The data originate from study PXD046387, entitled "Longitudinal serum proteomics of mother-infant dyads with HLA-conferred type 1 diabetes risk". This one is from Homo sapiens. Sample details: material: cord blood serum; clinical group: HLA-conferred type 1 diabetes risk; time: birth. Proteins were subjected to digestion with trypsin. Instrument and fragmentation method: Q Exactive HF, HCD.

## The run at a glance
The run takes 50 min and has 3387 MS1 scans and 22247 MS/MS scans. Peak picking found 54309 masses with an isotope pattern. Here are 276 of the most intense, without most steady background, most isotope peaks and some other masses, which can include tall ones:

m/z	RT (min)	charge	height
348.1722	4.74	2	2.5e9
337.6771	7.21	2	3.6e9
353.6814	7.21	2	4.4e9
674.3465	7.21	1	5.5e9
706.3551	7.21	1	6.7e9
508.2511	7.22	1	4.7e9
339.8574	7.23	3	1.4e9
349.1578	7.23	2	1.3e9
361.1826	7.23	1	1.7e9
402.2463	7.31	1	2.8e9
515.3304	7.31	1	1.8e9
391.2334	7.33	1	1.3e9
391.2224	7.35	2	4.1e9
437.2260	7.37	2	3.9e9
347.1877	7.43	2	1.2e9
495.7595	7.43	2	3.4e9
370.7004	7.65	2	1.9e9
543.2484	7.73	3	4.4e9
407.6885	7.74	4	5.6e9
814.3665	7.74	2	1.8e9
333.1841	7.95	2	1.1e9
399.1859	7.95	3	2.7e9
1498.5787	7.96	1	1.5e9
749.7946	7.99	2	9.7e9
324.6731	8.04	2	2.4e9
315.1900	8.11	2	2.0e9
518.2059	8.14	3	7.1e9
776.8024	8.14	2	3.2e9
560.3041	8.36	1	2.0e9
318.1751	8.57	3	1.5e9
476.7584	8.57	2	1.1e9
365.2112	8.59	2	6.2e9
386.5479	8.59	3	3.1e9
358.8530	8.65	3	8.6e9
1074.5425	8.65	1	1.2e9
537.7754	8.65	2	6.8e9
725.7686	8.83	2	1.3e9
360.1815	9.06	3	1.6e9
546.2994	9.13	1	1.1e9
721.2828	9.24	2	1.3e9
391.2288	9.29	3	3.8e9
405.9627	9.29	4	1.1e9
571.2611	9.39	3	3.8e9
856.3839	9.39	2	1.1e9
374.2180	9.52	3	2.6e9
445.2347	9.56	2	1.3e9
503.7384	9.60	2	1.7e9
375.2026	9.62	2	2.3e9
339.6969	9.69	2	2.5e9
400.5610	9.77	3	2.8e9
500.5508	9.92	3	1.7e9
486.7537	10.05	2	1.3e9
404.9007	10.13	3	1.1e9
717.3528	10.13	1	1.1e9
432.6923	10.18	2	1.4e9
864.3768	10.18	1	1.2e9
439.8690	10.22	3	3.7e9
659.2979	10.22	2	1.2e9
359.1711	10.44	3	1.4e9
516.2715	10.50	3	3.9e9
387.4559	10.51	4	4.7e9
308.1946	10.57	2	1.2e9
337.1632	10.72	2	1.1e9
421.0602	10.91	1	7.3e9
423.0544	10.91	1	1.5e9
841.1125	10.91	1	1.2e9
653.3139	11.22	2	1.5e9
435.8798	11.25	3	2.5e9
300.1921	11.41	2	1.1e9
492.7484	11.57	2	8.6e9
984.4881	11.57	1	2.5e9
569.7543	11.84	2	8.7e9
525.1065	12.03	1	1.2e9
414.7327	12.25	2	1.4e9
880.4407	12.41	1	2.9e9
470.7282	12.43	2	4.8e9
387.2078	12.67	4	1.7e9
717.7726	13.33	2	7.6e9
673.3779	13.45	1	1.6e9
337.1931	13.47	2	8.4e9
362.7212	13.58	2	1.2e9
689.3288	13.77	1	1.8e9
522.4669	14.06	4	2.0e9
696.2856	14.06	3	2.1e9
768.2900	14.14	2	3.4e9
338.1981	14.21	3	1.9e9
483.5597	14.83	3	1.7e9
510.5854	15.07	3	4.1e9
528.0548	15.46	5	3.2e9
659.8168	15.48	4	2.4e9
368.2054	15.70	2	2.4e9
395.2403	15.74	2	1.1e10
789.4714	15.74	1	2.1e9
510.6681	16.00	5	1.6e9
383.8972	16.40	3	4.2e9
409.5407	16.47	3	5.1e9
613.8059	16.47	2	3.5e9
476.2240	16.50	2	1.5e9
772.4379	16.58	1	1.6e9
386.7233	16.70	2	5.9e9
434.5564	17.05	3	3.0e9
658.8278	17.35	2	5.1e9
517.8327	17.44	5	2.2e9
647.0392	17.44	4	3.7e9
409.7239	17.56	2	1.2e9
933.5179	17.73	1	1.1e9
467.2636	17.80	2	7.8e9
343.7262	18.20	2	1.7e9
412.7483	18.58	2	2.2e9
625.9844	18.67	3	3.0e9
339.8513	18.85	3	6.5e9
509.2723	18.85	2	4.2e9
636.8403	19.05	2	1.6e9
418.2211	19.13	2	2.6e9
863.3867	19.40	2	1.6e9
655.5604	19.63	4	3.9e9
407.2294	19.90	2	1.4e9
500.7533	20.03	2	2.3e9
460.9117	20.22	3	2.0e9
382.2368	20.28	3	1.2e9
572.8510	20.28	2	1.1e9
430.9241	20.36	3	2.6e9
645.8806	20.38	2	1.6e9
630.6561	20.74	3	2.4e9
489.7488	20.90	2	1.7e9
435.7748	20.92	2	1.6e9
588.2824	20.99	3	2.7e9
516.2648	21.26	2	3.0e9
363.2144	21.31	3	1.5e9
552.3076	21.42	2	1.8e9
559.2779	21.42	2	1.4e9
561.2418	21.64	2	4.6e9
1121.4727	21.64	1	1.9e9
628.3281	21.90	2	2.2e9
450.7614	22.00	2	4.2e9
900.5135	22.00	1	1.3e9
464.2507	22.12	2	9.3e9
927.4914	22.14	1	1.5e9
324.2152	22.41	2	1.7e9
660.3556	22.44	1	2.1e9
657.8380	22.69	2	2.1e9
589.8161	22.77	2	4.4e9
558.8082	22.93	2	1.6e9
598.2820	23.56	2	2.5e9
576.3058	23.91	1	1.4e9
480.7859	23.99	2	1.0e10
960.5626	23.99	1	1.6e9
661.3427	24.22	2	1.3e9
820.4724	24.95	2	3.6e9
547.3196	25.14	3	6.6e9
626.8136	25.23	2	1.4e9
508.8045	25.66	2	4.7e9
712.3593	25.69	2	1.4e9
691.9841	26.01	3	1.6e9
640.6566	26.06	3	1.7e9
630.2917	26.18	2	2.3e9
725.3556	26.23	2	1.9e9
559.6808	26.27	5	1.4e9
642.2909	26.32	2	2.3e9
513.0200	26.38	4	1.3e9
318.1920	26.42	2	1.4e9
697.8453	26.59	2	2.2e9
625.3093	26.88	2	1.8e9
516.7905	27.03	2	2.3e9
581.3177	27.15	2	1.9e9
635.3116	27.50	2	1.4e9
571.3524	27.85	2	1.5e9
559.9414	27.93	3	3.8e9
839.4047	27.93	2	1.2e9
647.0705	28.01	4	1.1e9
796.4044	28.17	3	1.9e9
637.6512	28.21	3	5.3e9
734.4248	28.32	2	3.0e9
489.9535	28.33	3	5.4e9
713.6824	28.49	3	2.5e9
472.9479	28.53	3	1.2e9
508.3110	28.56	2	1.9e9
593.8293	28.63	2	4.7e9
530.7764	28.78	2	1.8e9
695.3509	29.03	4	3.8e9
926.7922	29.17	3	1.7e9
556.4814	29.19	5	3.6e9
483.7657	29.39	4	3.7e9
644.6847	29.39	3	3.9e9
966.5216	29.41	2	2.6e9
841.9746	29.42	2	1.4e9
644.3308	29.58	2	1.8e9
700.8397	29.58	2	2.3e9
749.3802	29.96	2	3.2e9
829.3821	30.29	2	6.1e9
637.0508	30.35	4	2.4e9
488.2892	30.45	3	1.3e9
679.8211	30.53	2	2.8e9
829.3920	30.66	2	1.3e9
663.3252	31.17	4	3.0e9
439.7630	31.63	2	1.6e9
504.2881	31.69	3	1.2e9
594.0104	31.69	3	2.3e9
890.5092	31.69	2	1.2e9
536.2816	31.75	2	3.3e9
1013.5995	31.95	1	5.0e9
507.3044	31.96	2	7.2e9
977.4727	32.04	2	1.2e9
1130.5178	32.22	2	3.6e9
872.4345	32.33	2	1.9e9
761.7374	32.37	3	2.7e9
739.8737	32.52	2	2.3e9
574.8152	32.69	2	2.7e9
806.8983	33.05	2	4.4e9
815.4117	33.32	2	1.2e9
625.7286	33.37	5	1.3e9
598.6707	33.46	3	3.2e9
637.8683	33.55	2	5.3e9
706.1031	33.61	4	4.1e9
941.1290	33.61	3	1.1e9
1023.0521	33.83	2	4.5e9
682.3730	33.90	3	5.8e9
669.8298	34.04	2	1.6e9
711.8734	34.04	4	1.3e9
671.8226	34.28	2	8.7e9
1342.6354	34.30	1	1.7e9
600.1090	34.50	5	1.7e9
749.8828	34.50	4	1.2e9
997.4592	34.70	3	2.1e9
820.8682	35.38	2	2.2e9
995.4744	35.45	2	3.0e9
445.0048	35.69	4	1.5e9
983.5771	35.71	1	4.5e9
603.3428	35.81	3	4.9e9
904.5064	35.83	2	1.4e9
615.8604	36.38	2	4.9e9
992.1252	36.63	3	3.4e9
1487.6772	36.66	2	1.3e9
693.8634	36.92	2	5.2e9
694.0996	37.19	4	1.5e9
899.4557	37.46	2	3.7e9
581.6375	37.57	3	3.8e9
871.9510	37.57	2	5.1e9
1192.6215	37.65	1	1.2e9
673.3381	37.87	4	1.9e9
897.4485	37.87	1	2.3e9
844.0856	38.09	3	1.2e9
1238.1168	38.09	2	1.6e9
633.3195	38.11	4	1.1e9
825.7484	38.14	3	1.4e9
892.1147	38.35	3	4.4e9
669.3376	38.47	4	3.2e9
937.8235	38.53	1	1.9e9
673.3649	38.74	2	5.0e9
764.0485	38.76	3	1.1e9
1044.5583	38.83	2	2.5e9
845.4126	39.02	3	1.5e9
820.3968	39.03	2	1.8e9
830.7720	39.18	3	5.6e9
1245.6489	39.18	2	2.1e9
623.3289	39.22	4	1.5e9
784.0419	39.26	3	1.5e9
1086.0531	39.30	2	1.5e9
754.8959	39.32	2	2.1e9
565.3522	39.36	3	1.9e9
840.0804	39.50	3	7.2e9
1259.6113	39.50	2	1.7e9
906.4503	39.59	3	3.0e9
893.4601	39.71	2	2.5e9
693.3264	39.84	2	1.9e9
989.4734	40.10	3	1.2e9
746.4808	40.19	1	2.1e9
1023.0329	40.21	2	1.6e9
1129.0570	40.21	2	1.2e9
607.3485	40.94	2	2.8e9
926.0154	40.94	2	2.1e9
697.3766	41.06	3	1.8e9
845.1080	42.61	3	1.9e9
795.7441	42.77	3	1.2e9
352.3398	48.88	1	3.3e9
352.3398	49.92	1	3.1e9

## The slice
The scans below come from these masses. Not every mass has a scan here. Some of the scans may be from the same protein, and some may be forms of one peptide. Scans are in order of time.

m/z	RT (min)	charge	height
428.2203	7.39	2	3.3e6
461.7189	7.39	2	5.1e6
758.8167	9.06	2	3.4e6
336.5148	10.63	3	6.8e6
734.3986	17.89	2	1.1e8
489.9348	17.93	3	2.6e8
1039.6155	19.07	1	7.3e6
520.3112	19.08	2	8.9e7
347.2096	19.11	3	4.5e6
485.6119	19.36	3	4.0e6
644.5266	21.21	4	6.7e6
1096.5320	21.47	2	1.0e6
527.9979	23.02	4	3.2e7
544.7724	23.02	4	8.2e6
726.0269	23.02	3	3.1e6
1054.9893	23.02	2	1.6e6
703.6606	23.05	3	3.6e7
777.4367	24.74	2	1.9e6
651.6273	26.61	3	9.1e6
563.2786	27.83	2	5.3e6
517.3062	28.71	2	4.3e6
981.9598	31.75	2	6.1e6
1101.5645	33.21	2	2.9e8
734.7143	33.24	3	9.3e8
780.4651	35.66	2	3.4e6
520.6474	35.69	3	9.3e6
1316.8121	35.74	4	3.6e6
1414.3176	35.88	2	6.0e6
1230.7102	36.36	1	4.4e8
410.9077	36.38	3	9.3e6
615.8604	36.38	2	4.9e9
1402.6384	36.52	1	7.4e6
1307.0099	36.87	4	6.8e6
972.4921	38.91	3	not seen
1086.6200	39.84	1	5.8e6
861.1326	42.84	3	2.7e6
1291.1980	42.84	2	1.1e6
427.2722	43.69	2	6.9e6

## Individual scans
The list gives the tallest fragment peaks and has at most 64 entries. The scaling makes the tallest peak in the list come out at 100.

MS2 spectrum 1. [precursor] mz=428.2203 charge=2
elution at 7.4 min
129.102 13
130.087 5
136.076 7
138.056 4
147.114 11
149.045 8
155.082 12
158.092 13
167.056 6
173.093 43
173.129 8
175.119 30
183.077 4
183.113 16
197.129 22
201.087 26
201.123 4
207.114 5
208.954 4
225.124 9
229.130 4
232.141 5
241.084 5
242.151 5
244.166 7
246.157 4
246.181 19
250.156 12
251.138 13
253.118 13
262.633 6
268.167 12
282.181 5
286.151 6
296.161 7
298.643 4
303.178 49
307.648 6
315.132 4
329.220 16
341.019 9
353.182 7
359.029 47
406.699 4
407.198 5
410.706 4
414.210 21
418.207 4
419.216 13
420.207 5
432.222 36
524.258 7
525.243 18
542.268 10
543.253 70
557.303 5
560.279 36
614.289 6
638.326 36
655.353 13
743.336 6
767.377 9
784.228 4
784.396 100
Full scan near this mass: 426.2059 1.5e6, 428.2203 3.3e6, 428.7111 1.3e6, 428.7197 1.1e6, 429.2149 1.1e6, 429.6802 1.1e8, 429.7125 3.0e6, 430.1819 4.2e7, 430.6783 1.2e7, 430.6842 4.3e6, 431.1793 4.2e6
What each peak is: none made
Hits: unassigned

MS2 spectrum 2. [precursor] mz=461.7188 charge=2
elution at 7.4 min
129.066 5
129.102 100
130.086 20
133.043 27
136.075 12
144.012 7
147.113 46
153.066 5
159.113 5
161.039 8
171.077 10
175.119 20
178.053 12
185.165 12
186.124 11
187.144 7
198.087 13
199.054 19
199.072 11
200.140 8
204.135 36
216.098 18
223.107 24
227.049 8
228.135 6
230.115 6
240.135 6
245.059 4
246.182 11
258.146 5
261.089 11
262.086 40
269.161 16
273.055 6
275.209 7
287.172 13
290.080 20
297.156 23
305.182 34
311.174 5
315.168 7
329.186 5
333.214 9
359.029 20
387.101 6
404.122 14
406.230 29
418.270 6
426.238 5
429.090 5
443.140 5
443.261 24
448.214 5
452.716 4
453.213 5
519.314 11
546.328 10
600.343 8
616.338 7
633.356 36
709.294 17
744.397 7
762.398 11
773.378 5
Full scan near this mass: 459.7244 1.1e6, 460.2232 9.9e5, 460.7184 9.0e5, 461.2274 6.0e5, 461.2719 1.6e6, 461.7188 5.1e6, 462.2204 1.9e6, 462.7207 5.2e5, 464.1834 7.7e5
What each peak is:
129.10 → y1-H2O
130.09 → y1-NH3
133.04 → a1
147.11 → y1
186.12 → y2-H2O
200.14 → int(NL-CO)
204.14 → y2
228.14 → int(NL)
262.09 → a2
287.17 → y3-H2O
290.08 → b2
305.18 → y3
387.10 → b3-NH3
404.12 → b3
406.23 → y4
452.72 → p-H2O^2
519.31 → y5
633.36 → y6
762.40 → y7
Hits:
#1 C[+57.0215]ENLTTGK (prob. 99%)

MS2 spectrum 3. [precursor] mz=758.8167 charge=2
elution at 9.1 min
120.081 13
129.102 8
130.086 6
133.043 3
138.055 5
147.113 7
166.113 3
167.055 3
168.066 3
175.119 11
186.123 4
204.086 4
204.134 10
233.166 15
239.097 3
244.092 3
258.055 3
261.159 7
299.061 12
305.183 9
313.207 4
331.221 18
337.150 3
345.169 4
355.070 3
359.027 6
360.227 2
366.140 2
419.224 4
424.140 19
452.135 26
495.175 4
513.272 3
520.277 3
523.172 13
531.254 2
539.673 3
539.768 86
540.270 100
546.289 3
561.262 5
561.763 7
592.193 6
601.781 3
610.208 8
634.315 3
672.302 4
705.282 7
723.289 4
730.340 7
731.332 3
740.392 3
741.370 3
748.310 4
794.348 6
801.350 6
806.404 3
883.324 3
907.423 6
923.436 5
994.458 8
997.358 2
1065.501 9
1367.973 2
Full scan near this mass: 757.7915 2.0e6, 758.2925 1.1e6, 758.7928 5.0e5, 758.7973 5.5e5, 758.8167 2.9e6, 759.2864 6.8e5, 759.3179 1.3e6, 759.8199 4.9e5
What each peak is:
129.10 → y1-H2O
130.09 → y1-NH3
133.04 → a1
147.11 → y1
186.12 → y2-H2O
204.13 → y2
258.06 → b2
305.18 → y3
419.22 → y4
424.14 → a4
452.14 → b4
495.18 → a5
520.28 → y5
523.17 → b5
592.19 → b6-H2O
601.78 → y11^2
610.21 → b6
634.32 → y6
705.28 → b7-H2O
723.29 → b7
794.35 → y7
883.32 → b8
907.42 → y8
994.46 → y9
997.36 → b9
1065.50 → y10
Hits:
#1 C[+57.0215]N[-17.0265]GHASLC[+57.0215]NTNTGK (prob. 75%)

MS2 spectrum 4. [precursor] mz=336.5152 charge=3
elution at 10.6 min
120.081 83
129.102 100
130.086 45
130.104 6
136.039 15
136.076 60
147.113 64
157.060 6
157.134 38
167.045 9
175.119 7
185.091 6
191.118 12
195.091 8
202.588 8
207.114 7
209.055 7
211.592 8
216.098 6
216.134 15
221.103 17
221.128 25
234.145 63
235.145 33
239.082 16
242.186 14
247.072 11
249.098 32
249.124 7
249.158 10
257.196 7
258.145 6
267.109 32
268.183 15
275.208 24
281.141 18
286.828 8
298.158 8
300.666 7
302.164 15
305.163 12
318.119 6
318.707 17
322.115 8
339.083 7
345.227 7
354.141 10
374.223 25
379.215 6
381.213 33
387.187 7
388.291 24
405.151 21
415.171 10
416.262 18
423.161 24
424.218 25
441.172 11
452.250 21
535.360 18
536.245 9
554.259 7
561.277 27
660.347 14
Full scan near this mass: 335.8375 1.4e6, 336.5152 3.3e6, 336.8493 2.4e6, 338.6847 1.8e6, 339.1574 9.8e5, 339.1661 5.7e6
What each peak is:
129.10 → y1-H2O
130.09 → y1-NH3
130.10 → y1-H2O+i
136.08 → Y immonium
147.11 → y1
157.13 → a2
281.14 → y5^2
415.17 → int(HGGY)
424.22 → y4
561.28 → y5
660.35 → y6
Hits:
#1 ALYVHGGYK (prob. 99%)

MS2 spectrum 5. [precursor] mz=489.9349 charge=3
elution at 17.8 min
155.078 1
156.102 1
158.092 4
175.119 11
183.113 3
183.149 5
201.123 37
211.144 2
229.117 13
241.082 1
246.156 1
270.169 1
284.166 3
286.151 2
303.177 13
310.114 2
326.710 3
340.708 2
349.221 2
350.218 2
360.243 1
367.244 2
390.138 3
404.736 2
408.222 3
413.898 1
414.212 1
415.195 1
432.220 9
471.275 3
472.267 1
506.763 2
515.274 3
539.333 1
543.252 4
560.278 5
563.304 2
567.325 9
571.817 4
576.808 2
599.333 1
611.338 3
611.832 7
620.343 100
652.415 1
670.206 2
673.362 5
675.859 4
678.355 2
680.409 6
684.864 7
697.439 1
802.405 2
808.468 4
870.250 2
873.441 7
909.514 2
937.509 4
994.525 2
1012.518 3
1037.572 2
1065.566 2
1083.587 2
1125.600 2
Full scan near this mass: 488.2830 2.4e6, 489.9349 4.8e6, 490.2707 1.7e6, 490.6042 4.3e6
What each peak is:
158.09 → y1-NH3
175.12 → y1
183.15 → int(PL-CO)
201.12 → a2
211.14 → int(PL)
229.12 → b2
246.16 → y2
286.15 → y3-NH3
303.18 → y3
367.24 → int(PLR)
413.90 → y11^3
414.21 → y4-H2O
415.20 → y4-NH3
432.22 → y4
506.76 → y9-NH3^2
515.27 → y9^2
543.25 → y5-NH3
560.28 → y5
563.30 → y10-NH3^2
567.33 → int(PLRAE)
571.82 → y10^2
611.34 → y11-H2O^2
620.34 → y11^2
673.36 → y6
675.86 → y12-H2O^2
680.41 → int(PLRAEL)
684.86 → y12^2
802.41 → y7
873.44 → y8
1012.52 → y9-NH3
1125.60 → y10-NH3
Hits:
#1 VEPLRAELQEGAR (prob. 99%)

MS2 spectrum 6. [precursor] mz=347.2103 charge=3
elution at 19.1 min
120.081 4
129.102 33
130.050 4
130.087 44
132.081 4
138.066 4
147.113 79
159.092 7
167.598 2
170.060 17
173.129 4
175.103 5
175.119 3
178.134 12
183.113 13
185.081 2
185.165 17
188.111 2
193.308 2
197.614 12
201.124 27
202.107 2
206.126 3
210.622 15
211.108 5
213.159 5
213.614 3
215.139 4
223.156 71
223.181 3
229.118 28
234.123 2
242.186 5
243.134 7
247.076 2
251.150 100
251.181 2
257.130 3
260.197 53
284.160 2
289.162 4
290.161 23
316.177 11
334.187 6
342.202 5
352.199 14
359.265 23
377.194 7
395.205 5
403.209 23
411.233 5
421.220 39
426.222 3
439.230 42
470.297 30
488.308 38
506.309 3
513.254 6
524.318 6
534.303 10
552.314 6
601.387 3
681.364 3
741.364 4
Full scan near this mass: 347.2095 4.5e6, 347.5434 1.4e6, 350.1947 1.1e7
What each peak is:
129.10 → y1-H2O
130.09 → y1-NH3
147.11 → y1
167.60 → b3-H2O^2
173.13 → int(SL-CO)
183.11 → int(SL-H2O)
185.17 → int(VI-CO)
201.12 → int(SL)
211.11 → int(EV-H2O)
213.16 → int(VI)
215.14 → int(IT)
223.16 → a2
229.12 → int(EV)
242.19 → y2-H2O
243.13 → int(LE)
251.15 → b2
260.20 → y2
334.19 → b3-H2O
342.20 → int(LEV)
352.20 → b3
359.27 → y3
411.23 → a4
421.22 → b4-H2O
439.23 → b4
470.30 → y4-H2O
488.31 → y4
524.32 → a5
534.30 → b5-H2O
552.31 → b5
601.39 → y5
681.36 → b6
Hits:
#1 HITSLEVIK (prob. 99%)

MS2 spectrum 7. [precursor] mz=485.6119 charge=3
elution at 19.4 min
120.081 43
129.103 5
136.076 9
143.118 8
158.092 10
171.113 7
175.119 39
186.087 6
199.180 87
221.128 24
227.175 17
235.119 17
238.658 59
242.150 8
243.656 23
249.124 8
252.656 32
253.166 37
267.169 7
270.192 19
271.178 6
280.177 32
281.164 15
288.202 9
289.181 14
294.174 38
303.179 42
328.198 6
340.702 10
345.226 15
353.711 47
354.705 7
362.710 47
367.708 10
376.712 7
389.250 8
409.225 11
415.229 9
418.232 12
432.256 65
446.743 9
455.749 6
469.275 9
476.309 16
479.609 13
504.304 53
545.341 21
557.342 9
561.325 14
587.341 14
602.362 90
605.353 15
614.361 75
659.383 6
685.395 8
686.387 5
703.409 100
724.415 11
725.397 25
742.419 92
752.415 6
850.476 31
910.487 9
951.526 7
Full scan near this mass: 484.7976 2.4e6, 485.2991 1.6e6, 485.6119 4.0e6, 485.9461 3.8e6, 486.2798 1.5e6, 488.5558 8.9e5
What each peak is:
120.08 → F immonium
143.12 → int(GL-CO)
158.09 → y1-NH3
171.11 → int(GL)
175.12 → y1
221.13 → int(TF-CO)
235.12 → int(PH)
249.12 → int(TF)
252.66 → b4^2
253.17 → b2-NH3
270.19 → b2
271.18 → y2-NH3
288.20 → y2
294.17 → b5-H2O^2
303.18 → b5^2
328.20 → y3-NH3
345.23 → y3
367.71 → b6-H2O^2
376.71 → b6^2
415.23 → y4-NH3
418.23 → b7-H2O^2
432.26 → y4
446.74 → b8-H2O^2
455.75 → b8^2
476.31 → a4
479.61 → p-H2O^3
504.30 → b4
545.34 → y5
587.34 → b5-H2O
602.36 → y6
605.35 → b5
685.40 → y7-H2O
686.39 → y7-NH3
703.41 → y7
752.42 → b6
850.48 → y8
910.49 → b8
951.53 → y9
Hits:
#1 IRPHTFTGLSGLR (prob. 99%)
Likely also present: LIQGAPTIR/2 at m/z 484.80, with b2 227.18, y3 389.25, y5 557.34, y6 614.36, y7 742.42

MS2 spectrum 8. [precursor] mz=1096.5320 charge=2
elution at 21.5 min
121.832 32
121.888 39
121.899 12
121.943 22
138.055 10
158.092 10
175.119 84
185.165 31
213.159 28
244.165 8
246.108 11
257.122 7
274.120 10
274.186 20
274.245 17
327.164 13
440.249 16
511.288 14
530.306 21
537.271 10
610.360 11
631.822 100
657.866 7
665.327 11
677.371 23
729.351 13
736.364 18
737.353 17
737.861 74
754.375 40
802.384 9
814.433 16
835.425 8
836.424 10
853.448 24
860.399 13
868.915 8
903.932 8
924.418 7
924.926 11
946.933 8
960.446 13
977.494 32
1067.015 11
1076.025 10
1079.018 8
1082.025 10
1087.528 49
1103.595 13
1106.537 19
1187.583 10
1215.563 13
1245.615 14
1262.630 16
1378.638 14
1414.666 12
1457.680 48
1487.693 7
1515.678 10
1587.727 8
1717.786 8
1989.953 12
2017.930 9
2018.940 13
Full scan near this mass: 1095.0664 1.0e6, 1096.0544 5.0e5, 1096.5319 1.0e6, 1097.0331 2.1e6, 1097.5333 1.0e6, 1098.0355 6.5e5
What each peak is:
158.09 → y1-NH3
175.12 → y1
185.17 → a2
213.16 → b2
246.11 → int(SSA)
257.12 → int(GQA)
274.19 → y2
440.25 → b5-H2O
530.31 → y5
631.82 → y10^2
677.37 → y6
729.35 → y12-NH3^2
737.86 → y12^2
802.38 → y13^2
814.43 → y7
860.40 → b15^2
924.42 → b16^2
924.93 → b16^2+i
946.93 → y16^2
977.49 → y8
1087.53 → p-H2O^2
1106.54 → y9
1215.56 → b11
1245.62 → y10-NH3
1262.63 → y10
1378.64 → b12
1457.68 → y12-NH3
1487.69 → a13
1515.68 → b13
1717.79 → y14-NH3
1989.95 → a18
2017.93 → b18
2018.94 → b18+i
Hits:
#1 IVSSAMEPDREYHFGQAVR (prob. 99%)

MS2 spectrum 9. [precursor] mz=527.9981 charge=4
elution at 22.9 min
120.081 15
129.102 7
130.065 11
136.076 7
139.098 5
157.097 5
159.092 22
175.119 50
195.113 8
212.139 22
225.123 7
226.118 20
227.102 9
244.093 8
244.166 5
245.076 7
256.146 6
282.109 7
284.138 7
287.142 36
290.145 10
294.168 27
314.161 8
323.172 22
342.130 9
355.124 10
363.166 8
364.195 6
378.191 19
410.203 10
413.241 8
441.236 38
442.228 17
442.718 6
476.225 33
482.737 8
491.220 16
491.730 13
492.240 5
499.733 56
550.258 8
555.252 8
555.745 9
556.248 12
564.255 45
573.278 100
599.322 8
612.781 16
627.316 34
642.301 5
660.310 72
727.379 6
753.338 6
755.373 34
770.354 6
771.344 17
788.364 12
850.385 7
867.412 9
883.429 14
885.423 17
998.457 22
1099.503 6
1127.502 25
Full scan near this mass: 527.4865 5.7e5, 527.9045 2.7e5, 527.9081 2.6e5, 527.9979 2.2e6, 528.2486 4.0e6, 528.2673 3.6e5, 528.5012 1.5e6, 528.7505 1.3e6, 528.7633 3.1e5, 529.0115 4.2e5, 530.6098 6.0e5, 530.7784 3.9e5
What each peak is:
120.08 → F immonium
159.09 → W immonium
175.12 → y1
195.11 → int(PP)
226.12 → int(PQ)
227.10 → int(EP)
244.09 → int(QD)
245.08 → int(DE)
256.15 → int(PW-CO)
284.14 → int(PW)
287.14 → y4^2
290.15 → y2
294.17 → b2
314.16 → b4^2
323.17 → int(PPQ)
342.13 → int(DEP)
378.19 → b5^2
410.20 → int(PPQS)
413.24 → a3
441.24 → b3
476.23 → y3
482.74 → y8-H2O^2
491.22 → b7-NH3^2
499.73 → b7^2
555.25 → b8-H2O^2
555.75 → b8-NH3^2
556.25 → y4-NH3
564.26 → b8^2
573.28 → y4
599.32 → a4
612.78 → b9^2
627.32 → b4
642.30 → y5-H2O
660.31 → y5
727.38 → a5
755.37 → b5
770.35 → y6-H2O
771.34 → y6-NH3
788.36 → y6
867.41 → y7-H2O
883.43 → b6
885.42 → y7
998.46 → b7
1099.50 → a8
1127.50 → b8
Hits:
#1 RHFWQQDEPPQSPWDR (prob. 99%)

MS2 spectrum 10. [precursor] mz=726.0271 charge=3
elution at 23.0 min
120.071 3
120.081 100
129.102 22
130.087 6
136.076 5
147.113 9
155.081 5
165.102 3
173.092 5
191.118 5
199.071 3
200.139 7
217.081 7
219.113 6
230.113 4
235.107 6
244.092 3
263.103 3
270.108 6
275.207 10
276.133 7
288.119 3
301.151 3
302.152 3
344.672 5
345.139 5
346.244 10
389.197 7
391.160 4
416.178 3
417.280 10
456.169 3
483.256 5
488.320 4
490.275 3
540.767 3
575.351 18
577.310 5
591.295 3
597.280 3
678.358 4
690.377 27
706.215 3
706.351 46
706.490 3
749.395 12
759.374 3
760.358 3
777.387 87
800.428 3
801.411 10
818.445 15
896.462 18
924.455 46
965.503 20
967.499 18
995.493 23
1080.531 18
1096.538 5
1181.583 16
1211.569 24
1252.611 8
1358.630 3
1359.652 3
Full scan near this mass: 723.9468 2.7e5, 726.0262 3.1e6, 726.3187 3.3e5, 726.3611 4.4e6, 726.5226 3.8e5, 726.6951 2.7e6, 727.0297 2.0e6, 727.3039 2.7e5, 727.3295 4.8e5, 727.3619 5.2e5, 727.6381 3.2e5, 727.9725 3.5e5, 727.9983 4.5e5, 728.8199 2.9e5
What each peak is:
120.08 → F immonium
129.10 → y1-H2O
130.09 → y1-NH3
136.08 → Y immonium
147.11 → y1
155.08 → int(AT-H2O)
173.09 → int(AT)
191.12 → int(AF-CO)
199.07 → int(SE-H2O)
200.14 → int(AK)
217.08 → int(SE)
219.11 → int(AF)
230.11 → int(SAA)
235.11 → int(DF-CO)
244.09 → int(QD)
263.10 → int(DF)
270.11 → int(SEA-H2O)
275.21 → y2
276.13 → int(FQ)
288.12 → int(SEA)
301.15 → int(SAAA)
344.67 → b6-H2O^2
345.14 → int(GSEA)
346.24 → y3
389.20 → b7^2
391.16 → int(DFQ)
417.28 → y4
483.26 → y9^2
488.32 → y5
490.28 → b4
540.77 → y10^2
575.35 → y6
577.31 → b5
591.30 → y11^2
597.28 → b11-H2O^2
678.36 → a6
690.38 → y7
706.35 → b6
749.40 → a7
759.37 → b7-H2O
760.36 → b7-NH3
777.39 → b7
800.43 → y8-H2O
801.41 → y8-NH3
818.45 → y8
896.46 → a8
924.46 → b8
965.50 → y9
967.50 → a9
995.49 → b9
1080.53 → y10
1096.54 → b10
1181.58 → y11
1211.57 → b11
1252.61 → y12
1358.63 → b12
Hits:
#1 RLYGSEAFATDFQDSAAAKK (prob. 99%)

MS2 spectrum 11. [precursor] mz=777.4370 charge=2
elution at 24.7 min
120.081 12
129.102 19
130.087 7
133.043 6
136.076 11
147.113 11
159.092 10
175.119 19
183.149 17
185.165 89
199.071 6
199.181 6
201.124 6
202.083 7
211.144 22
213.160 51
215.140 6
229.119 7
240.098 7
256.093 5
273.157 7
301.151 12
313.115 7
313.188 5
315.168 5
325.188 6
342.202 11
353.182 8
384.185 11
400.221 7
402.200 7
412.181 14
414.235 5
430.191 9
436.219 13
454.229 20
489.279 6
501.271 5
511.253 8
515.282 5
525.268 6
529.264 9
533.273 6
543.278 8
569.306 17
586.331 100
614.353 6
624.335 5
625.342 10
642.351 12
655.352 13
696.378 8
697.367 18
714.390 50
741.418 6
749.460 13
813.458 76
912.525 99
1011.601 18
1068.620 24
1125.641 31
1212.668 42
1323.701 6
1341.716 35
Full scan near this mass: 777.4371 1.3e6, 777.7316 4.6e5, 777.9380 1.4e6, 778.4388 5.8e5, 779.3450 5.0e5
What each peak is:
175.12 → y1
185.17 → a2
201.12 → int(SL)
202.08 → int(SGG)
213.16 → b2
229.12 → int(VE)
301.15 → int(SGGV)
313.19 → int(GGVV)
315.17 → int(GGSL)
325.19 → int(VQP)
342.20 → b3
489.28 → y5
515.28 → a6
525.27 → b6-H2O
543.28 → b6
569.31 → y6-NH3
586.33 → y6
614.35 → a7
624.34 → b7-H2O
642.35 → b7
696.38 → y7-H2O
697.37 → y7-NH3
714.39 → y7
741.42 → b8
813.46 → y8
912.53 → y9
1011.60 → y10
1068.62 → y11
1125.64 → y12
1212.67 → y13
1323.70 → y14-H2O
1341.72 → y14
Hits:
#1 LVESGGVVVQPGGSLR (prob. 99%)

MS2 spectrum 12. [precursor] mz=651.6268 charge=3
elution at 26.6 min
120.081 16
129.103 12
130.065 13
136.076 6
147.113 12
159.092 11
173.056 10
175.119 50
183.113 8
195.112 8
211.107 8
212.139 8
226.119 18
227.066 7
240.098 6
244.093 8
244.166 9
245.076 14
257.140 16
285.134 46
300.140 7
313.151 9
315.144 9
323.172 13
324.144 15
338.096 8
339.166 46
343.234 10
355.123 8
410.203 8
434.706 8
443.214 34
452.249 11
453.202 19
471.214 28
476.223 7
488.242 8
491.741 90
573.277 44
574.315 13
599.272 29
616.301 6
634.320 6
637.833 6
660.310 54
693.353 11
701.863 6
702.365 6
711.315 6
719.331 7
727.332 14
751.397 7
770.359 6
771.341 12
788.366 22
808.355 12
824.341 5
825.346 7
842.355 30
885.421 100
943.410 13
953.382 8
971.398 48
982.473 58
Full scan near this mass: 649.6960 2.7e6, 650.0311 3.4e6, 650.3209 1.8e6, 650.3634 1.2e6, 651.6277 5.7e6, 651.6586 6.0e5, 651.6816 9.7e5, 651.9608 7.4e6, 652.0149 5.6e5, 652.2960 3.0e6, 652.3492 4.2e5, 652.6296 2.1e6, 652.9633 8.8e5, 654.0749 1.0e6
Compared with scan 9, the neutral mass is about 156.10 Da lighter. Shared peaks include scan 9's y1, y3, y4, y5, y6 and y7. Shifted by that mass, divided by the ion's charge: that scan's b3 to 285.13 (b2 here), b4 to 471.21 (b3 here), b5 to 599.27 (b4 here), b5^2 to 300.14 (b4^2 here), b6 to 727.33 (b5 here).
What each peak is:
120.08 → F immonium
159.09 → W immonium
175.12 → y1
195.11 → int(PP)
226.12 → int(PQ)
227.07 → int(DE-H2O)
244.09 → int(QD)
245.08 → int(DE)
257.14 → a2
285.13 → b2
300.14 → b4^2
313.15 → int(PQS)
315.14 → int(WQ)
323.17 → int(PPQ)
410.20 → int(PPQS)
443.21 → y7^2
453.20 → b3-H2O
471.21 → b3
476.22 → y3
491.74 → y8^2
573.28 → y4
599.27 → b4
660.31 → y5
727.33 → b5
770.36 → y6-H2O
771.34 → y6-NH3
788.37 → y6
824.34 → b6-H2O
842.36 → b6
885.42 → y7
943.41 → a7
953.38 → b7-H2O
971.40 → b7
982.47 → y8
Hits:
#1 HFWQQDEPPQSPWDR (prob. 99%)

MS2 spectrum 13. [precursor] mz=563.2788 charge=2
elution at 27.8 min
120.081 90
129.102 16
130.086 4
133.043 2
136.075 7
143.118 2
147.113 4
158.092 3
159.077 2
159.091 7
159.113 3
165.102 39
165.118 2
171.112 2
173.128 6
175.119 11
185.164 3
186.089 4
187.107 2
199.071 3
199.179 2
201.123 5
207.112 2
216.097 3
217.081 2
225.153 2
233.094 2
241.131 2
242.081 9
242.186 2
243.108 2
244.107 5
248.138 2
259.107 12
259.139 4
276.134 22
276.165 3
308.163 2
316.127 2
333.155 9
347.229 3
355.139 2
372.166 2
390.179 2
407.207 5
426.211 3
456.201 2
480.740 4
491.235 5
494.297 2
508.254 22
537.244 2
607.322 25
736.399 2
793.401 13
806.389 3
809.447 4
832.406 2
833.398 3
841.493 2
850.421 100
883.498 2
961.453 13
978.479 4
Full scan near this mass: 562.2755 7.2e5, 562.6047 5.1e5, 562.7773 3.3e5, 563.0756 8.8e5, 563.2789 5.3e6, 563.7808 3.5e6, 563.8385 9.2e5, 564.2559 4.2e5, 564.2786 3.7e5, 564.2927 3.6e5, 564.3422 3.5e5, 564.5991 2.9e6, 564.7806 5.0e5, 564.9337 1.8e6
What each peak is:
120.08 → F immonium
158.09 → y1-NH3
159.09 → W immonium
173.13 → int(VT-CO)
175.12 → y1
186.09 → int(QG)
201.12 → int(VT)
233.09 → int(TM)
244.11 → int(GW)
248.14 → a2
259.11 → b2-NH3
259.14 → y2-NH3
276.13 → b2
276.17 → y2
316.13 → b3-NH3
333.16 → b3
372.17 → int(QGW)
390.18 → y3-NH3
407.21 → y3
480.74 → y8-H2O^2
508.25 → y4
607.32 → y5
793.40 → y6
832.41 → y7-H2O
833.40 → y7-NH3
850.42 → y7
961.45 → y8-NH3
978.48 → y8
Hits:
#1 FQGWVTMTR (prob. 99%)

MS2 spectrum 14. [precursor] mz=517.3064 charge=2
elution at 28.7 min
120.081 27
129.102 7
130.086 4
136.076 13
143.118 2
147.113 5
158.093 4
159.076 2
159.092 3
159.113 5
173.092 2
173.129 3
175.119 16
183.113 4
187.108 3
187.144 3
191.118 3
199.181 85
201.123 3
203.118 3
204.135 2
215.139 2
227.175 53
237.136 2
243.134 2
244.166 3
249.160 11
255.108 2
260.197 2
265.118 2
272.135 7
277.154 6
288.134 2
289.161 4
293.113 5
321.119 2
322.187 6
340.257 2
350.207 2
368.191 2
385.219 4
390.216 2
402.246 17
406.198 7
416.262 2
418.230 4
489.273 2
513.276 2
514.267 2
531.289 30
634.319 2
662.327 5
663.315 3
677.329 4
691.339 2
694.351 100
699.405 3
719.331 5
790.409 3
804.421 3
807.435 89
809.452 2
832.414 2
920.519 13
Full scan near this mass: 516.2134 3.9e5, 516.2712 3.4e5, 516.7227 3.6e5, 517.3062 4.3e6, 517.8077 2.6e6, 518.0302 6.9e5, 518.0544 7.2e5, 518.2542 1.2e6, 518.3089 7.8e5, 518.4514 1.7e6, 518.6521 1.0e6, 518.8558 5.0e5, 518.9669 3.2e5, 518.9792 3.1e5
What each peak is:
136.08 → Y immonium
158.09 → y1-NH3
175.12 → y1
199.18 → a2
227.18 → b2
249.16 → int(IY-CO)
277.15 → int(IY)
340.26 → b3
385.22 → y3-H2O
513.28 → y5-H2O
514.27 → y5-NH3
531.29 → y5
677.33 → y6-NH3
694.35 → y6
790.41 → y7-NH3
807.44 → y7
920.52 → y8
Hits:
#1 LLIYGAS[+27.9949]IR (prob. 85%)

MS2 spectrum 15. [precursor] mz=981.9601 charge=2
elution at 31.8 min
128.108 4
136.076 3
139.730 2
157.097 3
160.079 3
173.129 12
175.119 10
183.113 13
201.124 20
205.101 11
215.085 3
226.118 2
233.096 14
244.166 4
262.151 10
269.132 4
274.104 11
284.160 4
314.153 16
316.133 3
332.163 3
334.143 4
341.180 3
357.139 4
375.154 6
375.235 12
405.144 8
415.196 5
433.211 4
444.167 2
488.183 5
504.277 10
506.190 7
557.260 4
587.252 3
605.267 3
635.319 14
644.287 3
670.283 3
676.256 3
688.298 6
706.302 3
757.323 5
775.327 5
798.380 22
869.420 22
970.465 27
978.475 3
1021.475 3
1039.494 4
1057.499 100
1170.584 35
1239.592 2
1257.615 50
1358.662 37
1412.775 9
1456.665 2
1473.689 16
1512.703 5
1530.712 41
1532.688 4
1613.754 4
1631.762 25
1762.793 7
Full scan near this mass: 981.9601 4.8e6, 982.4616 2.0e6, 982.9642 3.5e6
What each peak is:
136.08 → Y immonium
173.13 → int(SI-CO)
175.12 → y1
183.11 → int(SI-H2O)
201.12 → int(SI)
205.10 → a2
215.09 → b2-H2O
233.10 → b2
262.15 → y2
316.13 → b3-H2O
334.14 → b3
375.24 → y3
504.28 → y4
605.27 → b5
635.32 → y5
798.38 → y6
869.42 → y7
970.47 → y8
1039.49 → y9-H2O
1057.50 → y9
1170.58 → y10
1257.62 → y11
1358.66 → y12
1456.67 → y13-NH3
1473.69 → y13
Hits:
#1 TMTRDTSISTAYMELSR (prob. 90%)

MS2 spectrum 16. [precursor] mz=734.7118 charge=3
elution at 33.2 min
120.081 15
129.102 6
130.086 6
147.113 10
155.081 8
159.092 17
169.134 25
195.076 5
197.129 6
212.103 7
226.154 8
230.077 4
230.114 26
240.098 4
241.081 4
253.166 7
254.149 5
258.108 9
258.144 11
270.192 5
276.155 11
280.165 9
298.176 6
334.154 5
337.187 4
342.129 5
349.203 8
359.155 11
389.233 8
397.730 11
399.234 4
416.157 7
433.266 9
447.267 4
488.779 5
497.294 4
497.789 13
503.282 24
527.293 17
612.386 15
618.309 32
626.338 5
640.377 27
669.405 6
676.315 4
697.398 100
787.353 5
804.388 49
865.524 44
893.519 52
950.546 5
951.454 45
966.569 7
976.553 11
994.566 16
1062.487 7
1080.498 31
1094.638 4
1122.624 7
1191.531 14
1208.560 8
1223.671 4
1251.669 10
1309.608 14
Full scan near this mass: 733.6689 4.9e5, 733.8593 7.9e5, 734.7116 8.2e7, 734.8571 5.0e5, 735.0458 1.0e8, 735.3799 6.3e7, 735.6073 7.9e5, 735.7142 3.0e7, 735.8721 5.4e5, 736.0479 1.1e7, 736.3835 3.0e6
What each peak is:
120.08 → F immonium
129.10 → y1-H2O
130.09 → y1-NH3
147.11 → y1
155.08 → int(GP)
159.09 → W immonium
169.13 → int(PV-CO)
197.13 → int(PV)
212.10 → int(TQ-H2O)
230.08 → int(DN)
230.11 → int(TQ)
240.10 → int(EQ-H2O)
253.17 → b2-NH3
254.15 → int(GPV)
258.11 → int(EQ)
258.14 → y2-H2O
270.19 → b2
276.16 → y2
280.17 → int(PVT-H2O)
298.18 → int(PVT)
334.15 → int(FW)
349.20 → b6^2
359.16 → int(TQE)
397.73 → b7^2
399.23 → b3
416.16 → int(WDN)
447.27 → b8^2
488.78 → b9-H2O^2
497.79 → b9^2
503.28 → y4
527.29 → b4
612.39 → a5
618.31 → y5
626.34 → b11^2
640.38 → b5
669.41 → a6
697.40 → b6
804.39 → y6
865.52 → a8
893.52 → b8
951.45 → y7
966.57 → a9
976.55 → b9-H2O
994.57 → b9
1062.49 → y8-H2O
1080.50 → y8
1094.64 → a10
1122.62 → b10
1191.53 → y9-NH3
1208.56 → y9
1223.67 → a11
1251.67 → b11
1309.61 → y10
Hits:
#1 LREQLGPVTQEFWDNLEK (prob. 99%)

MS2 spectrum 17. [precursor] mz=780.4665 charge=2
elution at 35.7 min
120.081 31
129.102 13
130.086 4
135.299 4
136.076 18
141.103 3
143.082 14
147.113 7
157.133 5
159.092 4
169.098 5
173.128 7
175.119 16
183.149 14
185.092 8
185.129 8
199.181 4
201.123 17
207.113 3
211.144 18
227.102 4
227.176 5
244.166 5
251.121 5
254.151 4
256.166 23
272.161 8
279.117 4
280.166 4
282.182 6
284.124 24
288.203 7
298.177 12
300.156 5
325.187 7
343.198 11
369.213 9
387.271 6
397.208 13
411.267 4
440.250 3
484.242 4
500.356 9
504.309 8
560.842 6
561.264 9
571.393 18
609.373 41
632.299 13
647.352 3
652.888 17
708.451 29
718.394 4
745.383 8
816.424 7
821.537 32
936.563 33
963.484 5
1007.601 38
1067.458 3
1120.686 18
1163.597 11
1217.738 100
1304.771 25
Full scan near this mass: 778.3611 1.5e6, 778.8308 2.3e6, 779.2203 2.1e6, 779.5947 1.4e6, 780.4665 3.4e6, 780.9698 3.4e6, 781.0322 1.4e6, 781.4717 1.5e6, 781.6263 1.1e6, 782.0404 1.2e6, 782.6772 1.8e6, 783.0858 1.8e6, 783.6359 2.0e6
What each peak is:
143.08 → b2
157.13 → int(AL-CO)
173.13 → int(LS-CO)
175.12 → y1
183.15 → int(PL-CO)
185.09 → int(SP)
185.13 → int(AL)
201.12 → int(LS)
211.14 → int(PL)
254.15 → int(ALS-H2O)
256.17 → b3
272.16 → int(ALS)
280.17 → int(LSP-H2O)
282.18 → int(PLA)
288.20 → y2
298.18 → int(LSP)
300.16 → int(LAD)
325.19 → b4-H2O
343.20 → b4
369.21 → int(ALSP)
387.27 → y3
397.21 → int(PLAD)
440.25 → b5
500.36 → y4
504.31 → y9^2
560.84 → y10^2
571.39 → y5
609.37 → y11^2
647.35 → int(PLADLH)
652.89 → y12^2
708.45 → y6
821.54 → y7
936.56 → y8
1007.60 → y9
1120.69 → y10
1217.74 → y11
1304.77 → y12
Hits:
#1 AALSPLADLHALVLR (prob. 99%)

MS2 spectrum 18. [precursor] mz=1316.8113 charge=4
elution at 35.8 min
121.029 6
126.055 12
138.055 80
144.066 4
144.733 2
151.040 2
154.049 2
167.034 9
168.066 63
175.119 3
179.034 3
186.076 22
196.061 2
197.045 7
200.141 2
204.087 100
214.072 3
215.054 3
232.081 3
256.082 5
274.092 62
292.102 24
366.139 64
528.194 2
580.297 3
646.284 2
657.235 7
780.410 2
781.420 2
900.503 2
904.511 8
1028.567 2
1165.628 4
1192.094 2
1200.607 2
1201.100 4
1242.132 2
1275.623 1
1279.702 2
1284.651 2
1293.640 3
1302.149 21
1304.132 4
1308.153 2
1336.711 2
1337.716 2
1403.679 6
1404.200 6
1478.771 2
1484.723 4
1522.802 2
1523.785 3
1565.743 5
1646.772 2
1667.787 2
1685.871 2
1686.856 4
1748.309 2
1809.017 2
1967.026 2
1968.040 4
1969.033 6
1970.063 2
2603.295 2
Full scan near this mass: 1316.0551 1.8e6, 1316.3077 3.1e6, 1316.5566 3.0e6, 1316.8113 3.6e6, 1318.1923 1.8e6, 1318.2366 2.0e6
What each peak is:
138.06 → HexNAc fragment oxonium
144.07 → HexNAc fragment oxonium
168.07 → HexNAc-2H2O oxonium
175.12 → y1
186.08 → HexNAc-H2O oxonium
204.09 → HexNAc oxonium
366.14 → HexHexNAc oxonium
528.19 → Hex2HexNAc oxonium
900.50 → y7
1028.57 → y8
1165.63 → y9
1200.61 → Y0^2
1201.10 → Y0^2+i
1302.15 → Y1^2
1403.68 → Y2^2
1478.77 → y12
1484.72 → Y3^2
1565.74 → Y4^2
1646.77 → Y5^2
2603.30 → Y1
Hits:
#1 FNLTETSEAEIHQSFQHLLR plus an N-glycan near 2864 Da; its composition is open (prob. 90%)

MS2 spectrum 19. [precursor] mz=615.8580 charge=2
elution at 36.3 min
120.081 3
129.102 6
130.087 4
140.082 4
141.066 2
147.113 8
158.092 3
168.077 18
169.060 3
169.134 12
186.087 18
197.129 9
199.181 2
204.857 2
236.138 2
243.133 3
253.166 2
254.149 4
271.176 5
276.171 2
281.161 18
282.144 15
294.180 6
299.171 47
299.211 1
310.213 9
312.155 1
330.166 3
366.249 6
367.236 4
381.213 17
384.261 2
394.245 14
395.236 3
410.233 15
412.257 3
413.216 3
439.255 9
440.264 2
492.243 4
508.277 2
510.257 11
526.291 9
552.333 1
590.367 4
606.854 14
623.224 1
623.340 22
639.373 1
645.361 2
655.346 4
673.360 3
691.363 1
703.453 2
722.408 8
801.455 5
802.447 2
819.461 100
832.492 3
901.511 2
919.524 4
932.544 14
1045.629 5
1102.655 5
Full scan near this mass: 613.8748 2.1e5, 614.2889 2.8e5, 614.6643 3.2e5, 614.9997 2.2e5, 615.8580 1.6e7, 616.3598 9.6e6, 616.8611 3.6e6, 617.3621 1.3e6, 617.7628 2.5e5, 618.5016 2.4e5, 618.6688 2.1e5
What each peak is:
120.08 → F immonium
129.10 → y1-H2O
130.09 → y1-NH3
147.11 → y1
158.09 → a2
168.08 → b2-H2O
169.06 → b2-NH3
169.13 → int(PV-CO)
186.09 → b2
197.13 → int(PV)
243.13 → int(LE)
271.18 → a3
276.17 → y2-H2O
281.16 → b3-H2O
282.14 → b3-NH3
294.18 → y2
299.17 → b3
310.21 → int(LPV)
312.16 → int(LES-H2O)
330.17 → int(LES)
381.21 → y3
384.26 → a4
394.25 → b4-H2O
410.23 → y7^2
412.26 → b4
439.26 → int(PVLE)
492.24 → y4-H2O
510.26 → y4
526.29 → int(PVLES)
590.37 → b6-H2O
606.85 → p-H2O^2
623.34 → y5
673.36 → int(PVLESF)
703.45 → b7-H2O
722.41 → y6
801.46 → y7-H2O
819.46 → y7
832.49 → b8-H2O
919.52 → b9-H2O
932.54 → y8
1045.63 → y9
1102.66 → y10
Hits:
#1 QGLLPVLESFK (prob. 99%)

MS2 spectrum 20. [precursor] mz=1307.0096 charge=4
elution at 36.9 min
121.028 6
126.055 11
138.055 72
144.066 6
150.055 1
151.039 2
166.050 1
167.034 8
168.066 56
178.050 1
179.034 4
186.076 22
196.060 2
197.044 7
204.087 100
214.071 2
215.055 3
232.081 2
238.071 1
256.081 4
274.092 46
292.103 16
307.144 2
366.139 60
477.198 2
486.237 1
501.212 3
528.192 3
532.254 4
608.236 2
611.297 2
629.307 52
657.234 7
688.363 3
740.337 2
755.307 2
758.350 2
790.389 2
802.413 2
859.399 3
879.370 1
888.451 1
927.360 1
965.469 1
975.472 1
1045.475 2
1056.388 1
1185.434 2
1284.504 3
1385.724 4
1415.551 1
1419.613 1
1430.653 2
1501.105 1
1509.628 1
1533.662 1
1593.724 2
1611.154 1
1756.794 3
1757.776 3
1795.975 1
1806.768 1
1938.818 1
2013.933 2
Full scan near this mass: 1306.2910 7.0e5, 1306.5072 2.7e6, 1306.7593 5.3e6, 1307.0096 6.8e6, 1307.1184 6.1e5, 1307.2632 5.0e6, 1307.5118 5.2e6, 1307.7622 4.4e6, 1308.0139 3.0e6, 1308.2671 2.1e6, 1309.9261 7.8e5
What each peak is:
138.06 → HexNAc fragment oxonium
144.07 → HexNAc fragment oxonium
168.07 → HexNAc-2H2O oxonium
186.08 → HexNAc-H2O oxonium
204.09 → HexNAc oxonium
274.09 → NeuAc-H2O oxonium
292.10 → NeuAc oxonium
307.14 → y2
366.14 → HexHexNAc oxonium
477.20 → b4
528.19 → Hex2HexNAc oxonium
532.25 → y4
608.24 → b5
629.31 → y5
657.23 → HexHexNAcNeuAc oxonium
740.34 → y6-H2O
755.31 → b6
758.35 → y6
859.40 → y7
927.36 → b8
1045.48 → y8
1056.39 → b9
1185.43 → b10
1284.50 → b11
1415.55 → b12
1509.63 → Y0^2
1611.15 → Y1^2
Hits:
#1 SPYEMFGDEEVMC[+57.0215]LNGN[+2204.7724]WTEPPQC[+57.0215]K via the M+2 peak (prob. 90%)

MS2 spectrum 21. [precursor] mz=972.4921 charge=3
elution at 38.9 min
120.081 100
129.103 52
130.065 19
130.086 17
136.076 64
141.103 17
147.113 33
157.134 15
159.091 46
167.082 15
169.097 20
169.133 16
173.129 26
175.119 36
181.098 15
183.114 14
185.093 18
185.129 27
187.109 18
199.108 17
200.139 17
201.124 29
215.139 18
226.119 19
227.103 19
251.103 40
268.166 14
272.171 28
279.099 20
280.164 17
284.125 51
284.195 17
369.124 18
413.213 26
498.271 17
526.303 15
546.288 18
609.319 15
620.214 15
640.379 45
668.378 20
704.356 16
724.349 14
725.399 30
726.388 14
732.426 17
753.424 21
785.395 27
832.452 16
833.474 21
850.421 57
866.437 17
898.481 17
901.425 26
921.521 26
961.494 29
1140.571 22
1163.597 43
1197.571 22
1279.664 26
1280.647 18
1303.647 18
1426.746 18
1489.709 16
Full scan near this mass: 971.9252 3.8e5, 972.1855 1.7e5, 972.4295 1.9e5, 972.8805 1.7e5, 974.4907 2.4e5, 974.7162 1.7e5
What each peak is: none made
Hits: unknown

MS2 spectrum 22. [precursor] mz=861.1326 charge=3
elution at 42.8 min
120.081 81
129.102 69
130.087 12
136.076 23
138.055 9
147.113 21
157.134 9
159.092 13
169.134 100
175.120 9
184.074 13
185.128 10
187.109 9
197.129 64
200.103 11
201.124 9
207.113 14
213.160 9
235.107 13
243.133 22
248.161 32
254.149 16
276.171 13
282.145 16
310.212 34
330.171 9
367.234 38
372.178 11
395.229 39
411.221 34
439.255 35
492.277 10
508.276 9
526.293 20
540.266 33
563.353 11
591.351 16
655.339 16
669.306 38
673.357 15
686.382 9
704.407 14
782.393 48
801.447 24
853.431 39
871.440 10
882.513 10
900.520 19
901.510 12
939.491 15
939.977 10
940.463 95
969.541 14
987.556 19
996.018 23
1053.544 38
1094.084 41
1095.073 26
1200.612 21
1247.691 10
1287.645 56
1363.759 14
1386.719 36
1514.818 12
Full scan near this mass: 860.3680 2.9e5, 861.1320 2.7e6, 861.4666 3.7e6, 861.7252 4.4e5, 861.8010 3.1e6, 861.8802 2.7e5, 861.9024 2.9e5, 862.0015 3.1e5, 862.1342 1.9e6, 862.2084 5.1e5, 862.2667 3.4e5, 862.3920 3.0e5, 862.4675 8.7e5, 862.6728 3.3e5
What each peak is:
120.08 → F immonium
129.10 → y1-H2O
130.09 → y1-NH3
136.08 → Y immonium
147.11 → y1
157.13 → int(AL-CO)
169.13 → int(PV-CO)
185.13 → int(AL)
187.11 → int(VS)
197.13 → int(PV)
201.12 → int(LS)
207.11 → int(SF-CO)
213.16 → int(VL)
235.11 → int(SF)
243.13 → int(LE)
248.16 → y2
254.15 → a3
276.17 → int(FK)
282.15 → b3
310.21 → int(LPV)
367.23 → a4
372.18 → int(LEE)
395.23 → b4
411.22 → y3
439.26 → int(PVLE)
492.28 → b5
540.27 → y4
563.35 → a6
591.35 → b6
669.31 → y5
673.36 → int(PVLESF)
782.39 → y6
853.43 → y7
939.49 → y16^2
940.46 → y8
996.02 → y17^2
1053.54 → y9
1094.08 → y19^2
1200.61 → y10
1287.65 → y11
1363.76 → b13-H2O
1386.72 → y12
1514.82 → y13
Hits:
#1 [-17.0265]-QGLLPVLESFKVSFLSALEEYTK (prob. 99%)

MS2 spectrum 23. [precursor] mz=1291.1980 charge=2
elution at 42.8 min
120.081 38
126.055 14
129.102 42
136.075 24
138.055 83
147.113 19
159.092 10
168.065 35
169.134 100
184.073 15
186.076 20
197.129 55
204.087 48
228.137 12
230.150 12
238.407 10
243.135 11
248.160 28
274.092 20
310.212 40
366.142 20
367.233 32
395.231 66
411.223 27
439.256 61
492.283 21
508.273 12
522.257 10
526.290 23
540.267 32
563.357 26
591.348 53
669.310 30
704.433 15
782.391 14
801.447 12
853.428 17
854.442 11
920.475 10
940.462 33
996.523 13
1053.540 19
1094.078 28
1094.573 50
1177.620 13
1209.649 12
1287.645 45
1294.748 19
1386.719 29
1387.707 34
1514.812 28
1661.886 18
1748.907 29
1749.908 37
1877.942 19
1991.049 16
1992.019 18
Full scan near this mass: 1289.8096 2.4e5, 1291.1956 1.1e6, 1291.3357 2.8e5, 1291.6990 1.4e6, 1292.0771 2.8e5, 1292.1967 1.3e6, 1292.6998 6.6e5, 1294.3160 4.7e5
The same neutral mass as scan 22, at another charge and at about the same time. Shared peaks include that scan's y6, y7, y8, y9, y11, y12, y13 and y19^2.
What each peak is:
120.08 → F immonium
129.10 → y1-H2O
136.08 → Y immonium
147.11 → y1
169.13 → int(PV-CO)
197.13 → int(PV)
230.15 → y2-H2O
243.14 → int(LE)
248.16 → y2
310.21 → int(LPV)
367.23 → a4
395.23 → b4
411.22 → y3
439.26 → int(PVLE)
492.28 → b5
522.26 → y4-H2O
526.29 → int(PVLES)
540.27 → y4
563.36 → a6
591.35 → b6
669.31 → y5
704.43 → b7
782.39 → y6
853.43 → y7
940.46 → y8
1053.54 → y9
1094.08 → y19^2
1094.57 → y19^2+i
1287.65 → y11
1294.75 → b12
1386.72 → y12
1514.81 → y13
1661.89 → y14
1748.91 → y15
1749.91 → y15+i
1877.94 → y16
1991.05 → y17
Hits:
#1 [-17.0265]-QGLLPVLESFKVSFLSALEEYTK (prob. 99%)

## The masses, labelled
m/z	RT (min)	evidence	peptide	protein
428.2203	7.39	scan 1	unassigned	-
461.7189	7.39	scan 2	C[+57.0215]ENLTTGK	ATRN
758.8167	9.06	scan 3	C[+57.0215]N[-17.0265]GHASLC[+57.0215]NTNTGK (uncertain)	ATRN, if the peptide is right
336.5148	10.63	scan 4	ALYVHGGYK	ATRN
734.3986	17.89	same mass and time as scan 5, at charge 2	VEPLRAELQEGAR	APOA1
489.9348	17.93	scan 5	VEPLRAELQEGAR	APOA1
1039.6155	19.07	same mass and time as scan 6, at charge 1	HITSLEVIK	PF4 (or a close relative)
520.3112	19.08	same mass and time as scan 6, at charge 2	HITSLEVIK	PF4 (or a close relative)
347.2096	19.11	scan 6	HITSLEVIK	PF4 (or a close relative)
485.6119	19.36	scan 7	IRPHTFTGLSGLR	IGFALS
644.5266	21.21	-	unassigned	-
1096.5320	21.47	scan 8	IVSSAMEPDREYHFGQAVR	CFH
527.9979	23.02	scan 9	RHFWQQDEPPQSPWDR	APOA1
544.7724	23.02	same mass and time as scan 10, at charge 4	RLYGSEAFATDFQDSAAAKK	SERPINA3
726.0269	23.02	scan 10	RLYGSEAFATDFQDSAAAKK	SERPINA3
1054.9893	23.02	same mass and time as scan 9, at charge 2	RHFWQQDEPPQSPWDR	APOA1
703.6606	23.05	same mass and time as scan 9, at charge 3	RHFWQQDEPPQSPWDR	APOA1
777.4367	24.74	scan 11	LVESGGVVVQPGGSLR	IGHV3-43D (or a close relative)
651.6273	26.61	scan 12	HFWQQDEPPQSPWDR	APOA1
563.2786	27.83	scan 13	FQGWVTMTR	IGHV1-2
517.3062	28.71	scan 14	LLIYGAS[+27.9949]IR	IGKV3D-15
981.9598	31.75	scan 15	TMTRDTSISTAYMELSR	IGHV1-2
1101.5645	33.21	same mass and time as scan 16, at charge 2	LREQLGPVTQEFWDNLEK	APOA1
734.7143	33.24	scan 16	LREQLGPVTQEFWDNLEK	APOA1
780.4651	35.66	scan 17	AALSPLADLHALVLR	HBM (or a close relative)
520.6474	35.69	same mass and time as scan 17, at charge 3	AALSPLADLHALVLR	HBM (or a close relative)
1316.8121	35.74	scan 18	FNLTETSEAEIHQSFQHLLR plus an N-glycan near 2864 Da; its composition is open	SERPINA3
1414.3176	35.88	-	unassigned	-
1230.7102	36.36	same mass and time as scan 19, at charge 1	QGLLPVLESFK	APOA1
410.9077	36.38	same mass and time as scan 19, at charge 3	QGLLPVLESFK	APOA1
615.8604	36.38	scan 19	QGLLPVLESFK	APOA1
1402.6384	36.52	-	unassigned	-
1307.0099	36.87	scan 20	SPYEMFGDEEVMC[+57.0215]LNGN[+2204.7724]WTEPPQC[+57.0215]K via the M+2 peak	CFH (or a close relative)
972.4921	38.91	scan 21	unassigned	-
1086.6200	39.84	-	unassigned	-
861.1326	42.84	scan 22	[-17.0265]-QGLLPVLESFKVSFLSALEEYTK	APOA1
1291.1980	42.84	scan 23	[-17.0265]-QGLLPVLESFKVSFLSALEEYTK	APOA1
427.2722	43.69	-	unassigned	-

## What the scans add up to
- Scans 2 and 4: 2 peptides of Attractin (ATRN, O75882). These scans cover residues 513-521 and 1080-1087 of its 1429 residues. Scan 3 may belong here too.
- Scans 5, 9, 12, 16, 19, 22 and 23: 6 peptides of Apolipoprotein A-I (APOA1, P02647). These scans cover residues 19-34, 84-101, 143-155 and 240-262 of its 267 residues.
- Scans 8 and 20: 2 peptides of Complement factor H (CFH, P08603). These scans cover residues 157-175 and 1079-1103 of its 1231 residues. 1 of the peptides could also come from a close relative.
- Scans 10 and 18: 2 peptides of Alpha-1-antichymotrypsin (SERPINA3, P01011). These scans cover residues 105-124 and 159-178 of its 423 residues.
- Scans 13 and 15: 2 peptides of Immunoglobulin heavy variable 1-2 (IGHV1-2, P23083). These scans cover residues 83-104 of its 117 residues.